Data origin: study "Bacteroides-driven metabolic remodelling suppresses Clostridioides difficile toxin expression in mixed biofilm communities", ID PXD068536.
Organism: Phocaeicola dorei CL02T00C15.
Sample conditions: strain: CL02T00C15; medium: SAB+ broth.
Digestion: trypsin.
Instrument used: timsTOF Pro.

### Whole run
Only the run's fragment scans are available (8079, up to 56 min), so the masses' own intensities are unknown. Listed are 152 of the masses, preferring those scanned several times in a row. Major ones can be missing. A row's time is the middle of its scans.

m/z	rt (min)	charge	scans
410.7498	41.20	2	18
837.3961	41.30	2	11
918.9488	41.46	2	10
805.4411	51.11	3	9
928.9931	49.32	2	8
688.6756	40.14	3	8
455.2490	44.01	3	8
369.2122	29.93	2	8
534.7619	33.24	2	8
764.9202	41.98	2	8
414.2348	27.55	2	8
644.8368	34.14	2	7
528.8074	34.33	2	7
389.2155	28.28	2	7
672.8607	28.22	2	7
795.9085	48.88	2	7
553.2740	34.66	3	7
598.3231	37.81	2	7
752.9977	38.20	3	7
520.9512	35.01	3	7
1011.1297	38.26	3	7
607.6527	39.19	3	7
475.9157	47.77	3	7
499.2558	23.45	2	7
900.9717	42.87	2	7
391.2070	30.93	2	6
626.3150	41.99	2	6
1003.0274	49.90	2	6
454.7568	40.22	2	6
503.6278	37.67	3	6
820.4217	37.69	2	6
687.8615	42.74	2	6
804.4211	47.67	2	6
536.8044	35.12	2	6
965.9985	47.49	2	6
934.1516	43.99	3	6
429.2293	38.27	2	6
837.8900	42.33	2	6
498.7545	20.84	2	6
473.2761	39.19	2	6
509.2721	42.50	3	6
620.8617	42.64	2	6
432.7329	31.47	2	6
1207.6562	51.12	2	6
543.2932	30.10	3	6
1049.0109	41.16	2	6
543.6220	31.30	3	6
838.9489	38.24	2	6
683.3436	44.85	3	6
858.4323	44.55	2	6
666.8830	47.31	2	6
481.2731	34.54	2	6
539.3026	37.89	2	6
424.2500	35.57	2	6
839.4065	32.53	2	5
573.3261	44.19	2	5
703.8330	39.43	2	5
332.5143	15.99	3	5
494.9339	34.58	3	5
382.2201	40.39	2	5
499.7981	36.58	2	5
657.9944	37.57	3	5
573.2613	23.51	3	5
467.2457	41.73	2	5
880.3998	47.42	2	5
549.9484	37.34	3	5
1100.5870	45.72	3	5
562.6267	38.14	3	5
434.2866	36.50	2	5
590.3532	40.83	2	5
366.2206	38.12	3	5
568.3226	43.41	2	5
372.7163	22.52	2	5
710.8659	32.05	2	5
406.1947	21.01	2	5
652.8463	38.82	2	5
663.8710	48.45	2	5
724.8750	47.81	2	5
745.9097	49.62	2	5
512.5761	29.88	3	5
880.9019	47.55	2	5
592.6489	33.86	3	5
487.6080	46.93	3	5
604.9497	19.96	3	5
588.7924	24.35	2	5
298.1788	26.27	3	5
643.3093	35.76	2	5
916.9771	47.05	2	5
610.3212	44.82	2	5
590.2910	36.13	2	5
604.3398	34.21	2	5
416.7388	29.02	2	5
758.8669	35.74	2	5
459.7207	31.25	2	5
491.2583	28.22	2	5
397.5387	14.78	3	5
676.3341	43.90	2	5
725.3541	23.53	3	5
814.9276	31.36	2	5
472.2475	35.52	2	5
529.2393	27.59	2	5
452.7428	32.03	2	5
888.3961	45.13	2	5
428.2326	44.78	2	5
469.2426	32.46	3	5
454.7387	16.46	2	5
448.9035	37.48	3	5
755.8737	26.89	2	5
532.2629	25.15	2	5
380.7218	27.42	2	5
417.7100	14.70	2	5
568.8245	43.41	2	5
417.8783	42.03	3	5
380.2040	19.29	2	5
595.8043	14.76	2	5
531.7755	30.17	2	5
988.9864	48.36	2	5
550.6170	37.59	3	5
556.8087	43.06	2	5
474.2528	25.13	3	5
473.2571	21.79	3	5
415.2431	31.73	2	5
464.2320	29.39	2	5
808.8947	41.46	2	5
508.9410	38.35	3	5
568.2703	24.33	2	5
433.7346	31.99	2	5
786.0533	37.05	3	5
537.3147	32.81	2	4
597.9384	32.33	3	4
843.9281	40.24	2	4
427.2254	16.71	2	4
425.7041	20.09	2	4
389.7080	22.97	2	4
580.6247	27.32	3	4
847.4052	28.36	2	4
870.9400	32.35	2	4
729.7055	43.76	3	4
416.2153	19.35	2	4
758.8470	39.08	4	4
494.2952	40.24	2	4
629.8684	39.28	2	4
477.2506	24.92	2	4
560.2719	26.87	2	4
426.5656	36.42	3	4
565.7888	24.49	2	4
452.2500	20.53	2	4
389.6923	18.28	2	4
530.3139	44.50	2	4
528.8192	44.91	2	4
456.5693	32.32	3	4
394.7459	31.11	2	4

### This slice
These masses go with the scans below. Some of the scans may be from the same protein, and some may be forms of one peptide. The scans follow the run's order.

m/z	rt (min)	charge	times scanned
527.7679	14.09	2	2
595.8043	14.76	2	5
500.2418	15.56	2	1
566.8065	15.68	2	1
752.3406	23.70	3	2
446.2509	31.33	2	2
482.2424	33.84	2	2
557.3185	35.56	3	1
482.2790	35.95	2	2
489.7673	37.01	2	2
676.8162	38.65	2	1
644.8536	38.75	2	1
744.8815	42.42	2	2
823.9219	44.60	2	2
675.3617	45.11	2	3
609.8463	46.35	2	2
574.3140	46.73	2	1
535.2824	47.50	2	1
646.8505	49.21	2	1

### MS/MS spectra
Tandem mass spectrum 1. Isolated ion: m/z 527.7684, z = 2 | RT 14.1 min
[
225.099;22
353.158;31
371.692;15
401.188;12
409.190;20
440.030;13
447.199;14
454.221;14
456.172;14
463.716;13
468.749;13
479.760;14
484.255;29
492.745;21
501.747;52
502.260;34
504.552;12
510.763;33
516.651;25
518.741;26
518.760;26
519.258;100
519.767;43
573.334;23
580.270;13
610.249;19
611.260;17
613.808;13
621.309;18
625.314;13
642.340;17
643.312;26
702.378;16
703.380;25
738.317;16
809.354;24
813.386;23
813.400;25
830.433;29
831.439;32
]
Best candidate: SHQEGAQAVK
Confidence: confident
Source protein: Chaperone protein HtpG (DWW04_11315, A0A412Z8L3)
Peak labels:
- b2, 225.099
- b3, 353.158
- y9++, 484.255
- parent-H2O++, 518.760
- parent-NH3++, 519.258
- y6, 573.334
- b6, 610.249
- y7, 702.378
- b7, 738.317
- b8, 809.354
- y8-NH3, 813.400
- y8, 830.433

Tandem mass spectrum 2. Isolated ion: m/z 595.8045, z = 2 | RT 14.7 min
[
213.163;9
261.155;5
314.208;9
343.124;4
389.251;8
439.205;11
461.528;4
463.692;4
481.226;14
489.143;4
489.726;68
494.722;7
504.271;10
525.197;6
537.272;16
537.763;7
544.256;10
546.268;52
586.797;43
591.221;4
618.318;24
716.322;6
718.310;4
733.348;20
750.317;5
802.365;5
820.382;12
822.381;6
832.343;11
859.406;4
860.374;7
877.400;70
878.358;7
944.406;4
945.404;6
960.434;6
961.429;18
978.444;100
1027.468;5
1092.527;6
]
Best candidate: no reliable match

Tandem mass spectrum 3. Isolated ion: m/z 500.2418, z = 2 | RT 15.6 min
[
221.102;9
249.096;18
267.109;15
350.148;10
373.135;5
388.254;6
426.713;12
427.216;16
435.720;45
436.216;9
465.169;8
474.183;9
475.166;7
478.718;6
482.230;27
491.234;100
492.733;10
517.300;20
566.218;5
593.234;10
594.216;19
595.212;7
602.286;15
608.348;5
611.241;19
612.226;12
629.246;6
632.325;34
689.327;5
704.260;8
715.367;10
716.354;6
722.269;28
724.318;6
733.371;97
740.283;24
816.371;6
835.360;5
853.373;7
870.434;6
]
Best candidate: EHTDEQLK
Confidence: confident
Source protein: Redoxin domain-containing protein (CE91St7_05260, A0A076IY34)
Peak labels:
- b2-H2O, 249.096
- b2, 267.109
- b3-H2O, 350.148
- internal DEQ, 373.135
- y3, 388.254
- y7-H2O++, 426.713
- y7++, 435.720
- b4-H2O, 465.169
- internal TDEQ, 474.183
- parent-H2O++, 491.234
- y4, 517.300
- b5-H2O, 594.216
- b5, 612.226
- y5, 632.325
- y6-H2O, 715.367
- y6-NH3, 716.354
- b6-H2O, 722.269
- y6, 733.371
- b6, 740.283
- b7-H2O, 835.360
- b7, 853.373
- y7, 870.434

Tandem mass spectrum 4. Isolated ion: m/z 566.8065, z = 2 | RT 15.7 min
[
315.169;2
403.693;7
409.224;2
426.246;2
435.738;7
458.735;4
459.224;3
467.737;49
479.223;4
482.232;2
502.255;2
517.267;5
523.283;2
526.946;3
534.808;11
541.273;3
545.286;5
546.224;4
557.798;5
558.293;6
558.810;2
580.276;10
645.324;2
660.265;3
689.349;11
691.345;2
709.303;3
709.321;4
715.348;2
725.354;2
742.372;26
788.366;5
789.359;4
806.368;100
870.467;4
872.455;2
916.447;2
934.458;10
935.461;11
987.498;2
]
Best candidate: VVKPETAM[Oxidation]NK
Confidence: confident
Source protein: RNA polymerase subunit sigma-54 (raiA, A0A076IZ70)
Peak labels:
- y7++, 403.693
- y8-CH4SO++, 435.738
- y8-H2O++, 458.735
- y8-NH3++, 459.224
- y8++, 467.737
- y4, 479.223
- y9++, 517.267
- parent-CH4SO++, 534.808
- internal PETAM[Oxidation], 546.224
- parent-H2O++, 557.798
- parent-NH3++, 558.293
- y5, 580.276
- y6-CH4SO, 645.324
- internal PETAM[Oxidation]N, 660.265
- y6, 709.321
- y7-CH4SO, 742.372
- y7-H2O, 788.366
- y7-NH3, 789.359
- y7, 806.368
- y8-CH4SO, 870.467
- b8, 872.455
- y8-H2O, 916.447
- y8, 934.458
- y8 iso1, 935.461

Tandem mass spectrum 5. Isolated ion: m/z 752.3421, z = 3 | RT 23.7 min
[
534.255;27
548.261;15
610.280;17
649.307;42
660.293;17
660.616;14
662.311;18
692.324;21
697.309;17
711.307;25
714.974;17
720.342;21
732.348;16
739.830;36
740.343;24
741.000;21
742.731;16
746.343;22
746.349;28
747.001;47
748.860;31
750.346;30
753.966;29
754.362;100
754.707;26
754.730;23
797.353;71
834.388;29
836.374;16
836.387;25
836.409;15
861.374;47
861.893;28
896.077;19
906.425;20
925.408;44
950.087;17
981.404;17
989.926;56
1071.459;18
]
Best candidate: LYEQQN[Deamidated]GSADKDANATMQNR
Confidence: confident
Source protein: Capsule biosynthesis protein (E1I98_00435, A0A4R4GG98)
Peak labels:
- b4, 534.255
- y4, 548.261
- y5, 649.307
- b5, 662.311
- b13++, 711.307
- y6, 720.342
- y14++, 739.830
- parent-H2O+++, 746.343
- y15++, 797.353
- y7, 834.388
- y16++, 861.374
- y17++, 925.408
- y18-NH3++, 981.404
- y18++, 989.926
- y19++, 1071.459

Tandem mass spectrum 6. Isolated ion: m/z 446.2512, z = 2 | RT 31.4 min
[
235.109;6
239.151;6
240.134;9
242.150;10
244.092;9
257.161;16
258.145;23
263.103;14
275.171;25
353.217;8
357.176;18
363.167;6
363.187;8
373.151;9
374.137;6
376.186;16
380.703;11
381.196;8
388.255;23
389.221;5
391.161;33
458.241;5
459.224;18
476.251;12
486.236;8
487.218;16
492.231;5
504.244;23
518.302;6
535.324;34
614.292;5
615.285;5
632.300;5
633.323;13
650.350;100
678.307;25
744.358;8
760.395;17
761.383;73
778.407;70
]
Best candidate: LQDFIQK
Confidence: confident
Source protein: RNA polymerase subunit sigma-54 (raiA, A0A076IZ70)
Peak labels:
- internal DF-CO, 235.109
- b2, 242.150
- internal QD, 244.092
- y2-H2O, 257.161
- y2-NH3, 258.145
- internal DF, 263.103
- y2, 275.171
- b3, 357.176
- internal DFI, 376.186
- y6-H2O++, 380.703
- y6-NH3++, 381.196
- y3, 388.255
- internal QDF, 391.161
- a4, 476.251
- b4-H2O, 486.236
- b4-NH3, 487.218
- b4, 504.244
- y4-NH3, 518.302
- y4, 535.324
- y5-NH3, 633.323
- y5, 650.350
- y6-H2O, 760.395
- y6-NH3, 761.383
- y6, 778.407

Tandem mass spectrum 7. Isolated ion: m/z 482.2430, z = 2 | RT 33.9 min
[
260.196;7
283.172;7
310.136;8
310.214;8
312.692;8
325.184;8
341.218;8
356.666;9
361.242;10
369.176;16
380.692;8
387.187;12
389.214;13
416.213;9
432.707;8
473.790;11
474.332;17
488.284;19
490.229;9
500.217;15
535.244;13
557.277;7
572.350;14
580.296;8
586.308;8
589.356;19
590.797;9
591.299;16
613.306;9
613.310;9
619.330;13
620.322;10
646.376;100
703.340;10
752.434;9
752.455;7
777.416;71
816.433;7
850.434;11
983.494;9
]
Best candidate: GEMGDLTIK
Confidence: confident
Source protein: Chaperone protein HtpG (DWW04_11315, A0A412Z8L3)
Peak labels:
- y2, 260.196
- y3, 361.242
- internal GDLT, 387.187
- y7++, 389.214
- y4, 474.332
- y5, 589.356
- y6, 646.376
- y7, 777.416

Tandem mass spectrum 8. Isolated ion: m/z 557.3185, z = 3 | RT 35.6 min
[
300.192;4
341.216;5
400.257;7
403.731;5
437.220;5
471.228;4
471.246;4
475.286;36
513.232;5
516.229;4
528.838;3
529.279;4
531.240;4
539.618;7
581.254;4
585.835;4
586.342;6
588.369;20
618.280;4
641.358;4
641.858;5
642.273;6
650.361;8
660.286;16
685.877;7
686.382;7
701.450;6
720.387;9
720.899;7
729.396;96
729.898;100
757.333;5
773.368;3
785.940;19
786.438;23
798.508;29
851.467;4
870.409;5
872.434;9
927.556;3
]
Best candidate: VLSAEDKEPLIGATVK
Confidence: confident
Source protein: TonB-dependent receptor (DWW04_20740, A0A412YUG1)
Peak labels:
- b3, 300.192
- y4-H2O, 400.257
- y5, 475.286
- y11++, 585.835
- y11++ iso1, 586.342
- y6, 588.369
- y12-H2O++, 641.358
- y12-NH3++, 641.858
- y12++, 650.361
- y13++, 685.877
- y13++ iso1, 686.382
- y7, 701.450
- y14-H2O++, 720.387
- y14++, 729.396
- y14++ iso1, 729.898
- y15++, 785.940
- y15++ iso1, 786.438
- y8, 798.508
- b8, 872.434
- y9, 927.556

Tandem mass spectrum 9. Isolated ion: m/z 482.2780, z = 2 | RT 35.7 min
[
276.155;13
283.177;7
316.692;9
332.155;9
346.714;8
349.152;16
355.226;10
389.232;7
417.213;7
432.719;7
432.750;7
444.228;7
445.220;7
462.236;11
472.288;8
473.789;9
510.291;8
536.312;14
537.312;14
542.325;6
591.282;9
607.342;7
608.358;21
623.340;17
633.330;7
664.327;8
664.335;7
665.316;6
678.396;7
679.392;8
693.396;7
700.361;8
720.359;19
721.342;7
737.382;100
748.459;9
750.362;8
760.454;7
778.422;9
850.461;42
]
Best candidate: IINSFIEK
Confidence: probable
Source protein: Flavodoxin (F2Z07_08620, A0A4V2WXH0)
Peak labels:
- y2, 276.155
- internal NSF, 349.152
- internal INSF, 462.236
- y4, 536.312
- y5, 623.340
- y6-NH3, 720.359
- y6, 737.382
- y7, 850.461

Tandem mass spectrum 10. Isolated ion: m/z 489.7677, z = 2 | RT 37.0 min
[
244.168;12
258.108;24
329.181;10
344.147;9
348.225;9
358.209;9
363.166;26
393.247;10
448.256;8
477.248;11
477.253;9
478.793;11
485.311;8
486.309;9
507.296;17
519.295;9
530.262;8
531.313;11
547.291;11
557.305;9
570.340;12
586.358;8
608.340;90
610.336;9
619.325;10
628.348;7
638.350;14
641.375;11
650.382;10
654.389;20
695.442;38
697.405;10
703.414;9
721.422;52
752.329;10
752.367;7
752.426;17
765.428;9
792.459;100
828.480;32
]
Best candidate: GEALTNFVK
Confidence: confident
Source protein: Chaperone protein HtpG (DWW04_11315, A0A412Z8L3)
Peak labels:
- b3, 258.108
- internal LTN, 329.181
- internal TNF, 363.166
- y3, 393.247
- y4, 507.296
- y5, 608.340
- y6-H2O, 703.414
- y6, 721.422
- y7, 792.459

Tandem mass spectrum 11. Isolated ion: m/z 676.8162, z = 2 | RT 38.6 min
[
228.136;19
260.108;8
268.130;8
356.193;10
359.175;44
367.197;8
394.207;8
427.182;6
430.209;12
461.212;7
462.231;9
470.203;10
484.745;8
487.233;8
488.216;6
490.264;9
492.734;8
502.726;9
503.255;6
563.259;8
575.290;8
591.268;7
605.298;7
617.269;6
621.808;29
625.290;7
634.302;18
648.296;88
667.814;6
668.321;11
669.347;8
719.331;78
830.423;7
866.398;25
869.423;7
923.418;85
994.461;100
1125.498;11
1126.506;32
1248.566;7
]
Best candidate: QVMEEM[Oxidation]EKQGK
Confidence: unlikely
Source protein: Peptidoglycan DD-metalloendopeptidase family protein (F2Y61_20370, A0A5M5ZP40), if the peptide is right
Peak labels:
- b2, 228.136
- b3, 359.175
- b4-H2O, 470.203
- b4, 488.216
- y9++, 563.259
- b5, 617.269
- parent-H2O++, 667.814
- y6-NH3, 719.331
- y8, 994.461
- y9, 1125.498

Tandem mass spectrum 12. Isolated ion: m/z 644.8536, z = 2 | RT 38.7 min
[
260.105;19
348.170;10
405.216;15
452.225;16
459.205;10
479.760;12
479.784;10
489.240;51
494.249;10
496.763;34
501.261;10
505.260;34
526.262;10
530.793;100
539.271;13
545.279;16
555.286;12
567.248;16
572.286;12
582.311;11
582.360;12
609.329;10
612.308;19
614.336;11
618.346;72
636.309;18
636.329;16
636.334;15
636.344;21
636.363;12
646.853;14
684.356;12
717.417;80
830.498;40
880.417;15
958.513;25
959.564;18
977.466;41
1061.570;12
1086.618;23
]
Best candidate: AMGAQLVLTEGAK
Confidence: confident
Source protein: Cysteine synthase (cysK, A0A412Z132)
Peak labels:
- b3, 260.105
- b5, 459.205
- y9++, 479.784
- y5, 505.260
- b6, 572.286
- y12++, 609.329
- y6, 618.346
- parent-NH3++, 636.334
- y7, 717.417
- y8, 830.498
- y11, 1086.618

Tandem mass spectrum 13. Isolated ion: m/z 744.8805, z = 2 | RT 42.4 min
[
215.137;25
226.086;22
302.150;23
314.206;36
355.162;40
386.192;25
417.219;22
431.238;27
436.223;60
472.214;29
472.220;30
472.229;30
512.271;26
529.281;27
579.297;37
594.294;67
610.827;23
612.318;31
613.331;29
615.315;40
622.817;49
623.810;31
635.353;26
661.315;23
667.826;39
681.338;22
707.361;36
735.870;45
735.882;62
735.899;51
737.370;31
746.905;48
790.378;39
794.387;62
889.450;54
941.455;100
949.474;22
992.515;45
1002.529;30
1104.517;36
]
Best candidate: TLVAYFSATGTTEK
Confidence: probable
Source protein: Flavodoxin (F2Z07_08620, A0A4V2WXH0)
Peak labels:
- b2, 215.137
- b3, 314.206
- y7, 707.361
- parent-H2O++, 735.882
- y8, 794.387
- y9, 941.455
- y10, 1104.517

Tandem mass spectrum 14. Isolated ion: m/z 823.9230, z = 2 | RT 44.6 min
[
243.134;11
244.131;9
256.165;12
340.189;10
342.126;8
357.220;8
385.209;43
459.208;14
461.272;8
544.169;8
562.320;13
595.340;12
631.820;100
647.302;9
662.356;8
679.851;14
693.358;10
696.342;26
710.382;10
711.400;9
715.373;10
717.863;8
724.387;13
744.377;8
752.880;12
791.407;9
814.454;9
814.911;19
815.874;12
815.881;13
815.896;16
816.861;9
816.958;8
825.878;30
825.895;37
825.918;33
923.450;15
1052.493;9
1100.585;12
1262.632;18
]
Best candidate: AALEPIETEMTSLNK
Confidence: confident
Source protein: Chaperone protein HtpG (DWW04_11315, A0A412Z8L3)
Peak labels:
- internal LE, 243.134
- y2-NH3, 244.131
- b3, 256.165
- internal LEP, 340.189
- b4, 385.209
- y4, 461.272
- y5, 562.320
- b6, 595.340
- y11++, 631.820
- y6, 693.358
- y12++, 696.342
- b7, 724.387
- y13-NH3++, 744.377
- y13++, 752.880
- parent-H2O++, 814.911
- y8, 923.450
- y9, 1052.493
- y11, 1262.632

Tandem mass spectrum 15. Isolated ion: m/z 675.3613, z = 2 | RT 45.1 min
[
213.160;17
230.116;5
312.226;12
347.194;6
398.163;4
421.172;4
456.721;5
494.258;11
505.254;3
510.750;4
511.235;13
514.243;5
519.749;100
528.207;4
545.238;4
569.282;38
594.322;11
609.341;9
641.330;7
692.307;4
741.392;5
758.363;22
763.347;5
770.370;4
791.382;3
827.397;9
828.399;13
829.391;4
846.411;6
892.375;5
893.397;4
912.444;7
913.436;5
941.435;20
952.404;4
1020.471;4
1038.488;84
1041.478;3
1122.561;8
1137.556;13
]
Best candidate: VLVPNGEFFAEK
Confidence: confident
Source protein: RNA polymerase subunit sigma-54 (raiA, A0A076IZ70)
Peak labels:
- b2, 213.160
- b3, 312.226
- y3, 347.194
- y4, 494.258
- y9-NH3++, 511.235
- y9++, 519.749
- internal PNGEF, 545.238
- y10++, 569.282
- y5, 641.330
- internal PNGEFF, 692.307
- y6, 770.370
- y7, 827.397
- y8, 941.435
- y9-H2O, 1020.471
- y9, 1038.488
- y10, 1137.556

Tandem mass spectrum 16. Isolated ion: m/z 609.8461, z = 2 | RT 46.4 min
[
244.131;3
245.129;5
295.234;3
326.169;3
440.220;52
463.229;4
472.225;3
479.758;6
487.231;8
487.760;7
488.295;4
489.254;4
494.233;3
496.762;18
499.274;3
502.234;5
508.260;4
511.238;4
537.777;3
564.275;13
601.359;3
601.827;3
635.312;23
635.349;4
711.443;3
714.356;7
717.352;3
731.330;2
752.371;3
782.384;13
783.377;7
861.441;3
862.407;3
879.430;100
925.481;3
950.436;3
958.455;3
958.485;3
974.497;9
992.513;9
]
Best candidate: ILIPFATSGGSR
Confidence: confident
Source protein: Flavodoxin (F2Z07_08620, A0A4V2WXH0)
Peak labels:
- y2-NH3, 245.129
- y9++, 440.220
- y5, 463.229
- y10-H2O++, 487.760
- y10++, 496.762
- y6, 564.275
- y7, 635.312
- y8, 782.384
- y9-NH3, 862.407
- y9, 879.430
- y10-H2O, 974.497
- y10, 992.513

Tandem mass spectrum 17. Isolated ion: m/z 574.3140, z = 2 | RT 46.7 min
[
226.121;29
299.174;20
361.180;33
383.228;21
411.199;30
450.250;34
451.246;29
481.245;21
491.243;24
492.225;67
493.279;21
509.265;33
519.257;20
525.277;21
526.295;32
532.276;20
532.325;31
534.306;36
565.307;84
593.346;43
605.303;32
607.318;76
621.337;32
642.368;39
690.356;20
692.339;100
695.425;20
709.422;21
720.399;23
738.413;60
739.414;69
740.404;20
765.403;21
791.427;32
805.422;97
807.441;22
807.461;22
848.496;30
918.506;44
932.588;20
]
Best candidate: QTILSLMGER
Confidence: confident
Source protein: DNA topoisomerase 1 (topA, A0AA95HR12)
Peak labels:
- y3, 361.180
- y8-NH3++, 451.246
- y4, 492.225
- b5-NH3, 526.295
- parent-H2O++, 565.307
- y5, 605.303
- y6, 692.339
- y7, 805.422
- y8, 918.506

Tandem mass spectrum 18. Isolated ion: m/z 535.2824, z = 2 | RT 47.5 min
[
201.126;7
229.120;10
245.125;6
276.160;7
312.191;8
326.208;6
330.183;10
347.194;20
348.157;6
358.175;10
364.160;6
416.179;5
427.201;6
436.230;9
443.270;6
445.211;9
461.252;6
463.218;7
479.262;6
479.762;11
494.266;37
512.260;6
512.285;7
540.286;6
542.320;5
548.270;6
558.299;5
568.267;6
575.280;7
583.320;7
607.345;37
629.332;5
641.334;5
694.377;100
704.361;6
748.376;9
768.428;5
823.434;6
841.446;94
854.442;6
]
Best candidate: EVFSLFAEK
Confidence: confident
Source protein: Redoxin domain-containing protein (CE91St7_05260, A0A076IY34)
Peak labels:
- a2, 201.126
- b2, 229.120
- y2, 276.160
- y3, 347.194
- internal FAE, 348.157
- b3-H2O, 358.175
- b4-H2O, 445.211
- b4, 463.218
- y4, 494.266
- b5-H2O, 558.299
- y5, 607.345
- y6, 694.377
- y7-H2O, 823.434
- y7, 841.446

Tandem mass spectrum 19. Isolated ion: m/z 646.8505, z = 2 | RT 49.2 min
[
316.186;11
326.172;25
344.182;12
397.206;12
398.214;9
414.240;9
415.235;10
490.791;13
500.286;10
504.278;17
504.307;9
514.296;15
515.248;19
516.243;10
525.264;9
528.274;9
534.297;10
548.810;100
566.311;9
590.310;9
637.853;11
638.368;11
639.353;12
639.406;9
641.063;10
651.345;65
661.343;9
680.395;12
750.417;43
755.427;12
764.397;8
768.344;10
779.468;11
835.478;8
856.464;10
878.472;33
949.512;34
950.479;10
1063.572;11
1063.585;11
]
Best candidate: ETLAQVFTEVR
Confidence: confident
Source protein: NADPH-dependent oxidoreductase (FSA04_06940, A0A5C6L926)
Peak labels:
- a3, 316.186
- b3, 344.182
- b4-H2O, 397.206
- y4, 504.278
- b5-H2O, 525.264
- y5, 651.345
- y6, 750.417
- y7, 878.472
- y8, 949.512

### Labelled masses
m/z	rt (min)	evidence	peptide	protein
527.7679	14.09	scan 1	SHQEGAQAVK	Chaperone protein HtpG (A0A412Z8L3)
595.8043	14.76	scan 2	no label	-
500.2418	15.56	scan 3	EHTDEQLK	Redoxin domain-containing protein (A0A076IY34)
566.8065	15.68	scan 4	VVKPETAM[Oxidation]NK	raiA
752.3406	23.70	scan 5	LYEQQN[Deamidated]GSADKDANATMQNR	Capsule biosynthesis protein (A0A4R4GG98)
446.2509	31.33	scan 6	LQDFIQK	raiA
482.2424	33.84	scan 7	GEMGDLTIK	Chaperone protein HtpG (A0A412Z8L3)
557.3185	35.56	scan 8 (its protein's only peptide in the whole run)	VLSAEDKEPLIGATVK	TonB-dependent receptor (A0A412YUG1) (rests on one peptide)
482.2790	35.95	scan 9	IINSFIEK	Flavodoxin (A0A4V2WXH0)
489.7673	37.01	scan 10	GEALTNFVK	Chaperone protein HtpG (A0A412Z8L3)
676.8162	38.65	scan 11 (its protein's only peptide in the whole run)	QVMEEM[Oxidation]EKQGK (only a guess)	Peptidoglycan DD-metalloendopeptidase family protein (A0A5M5ZP40), if the peptide is right (rests on one peptide)
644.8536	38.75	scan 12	AMGAQLVLTEGAK	cysK
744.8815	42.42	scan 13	TLVAYFSATGTTEK	Flavodoxin (A0A4V2WXH0)
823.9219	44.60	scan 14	AALEPIETEMTSLNK	Chaperone protein HtpG (A0A412Z8L3)
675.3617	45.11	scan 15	VLVPNGEFFAEK	raiA
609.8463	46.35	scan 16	ILIPFATSGGSR	Flavodoxin (A0A4V2WXH0)
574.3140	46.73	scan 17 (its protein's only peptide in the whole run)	QTILSLMGER	topA (rests on one peptide)
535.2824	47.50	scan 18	EVFSLFAEK	Redoxin domain-containing protein (A0A076IY34)
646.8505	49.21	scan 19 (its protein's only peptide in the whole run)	ETLAQVFTEVR	NADPH-dependent oxidoreductase (A0A5C6L926) (rests on one peptide)

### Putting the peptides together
- Scans 1, 7, 10 and 14: 4 peptides of Chaperone protein HtpG (DWW04_11315, A0A412Z8L3). These scans cover residues 54-62, 134-143, 584-598 and 667-675 of its 681 residues.
- Scans 3 and 18: 2 peptides of Redoxin domain-containing protein (CE91St7_05260, A0A076IY34). These scans cover residues 94-101 and 120-128 of its 166 residues.
- Scans 4, 6 and 15: 3 peptides of RNA polymerase subunit sigma-54 (raiA, A0A076IZ70). These scans cover residues 16-22, 43-52 and 58-69 of its 99 residues.
- Scans 9, 13 and 16: 3 peptides of Flavodoxin (F2Z07_08620, A0A4V2WXH0). These scans cover residues 27-40, 116-123 and 130-141 of its 178 residues.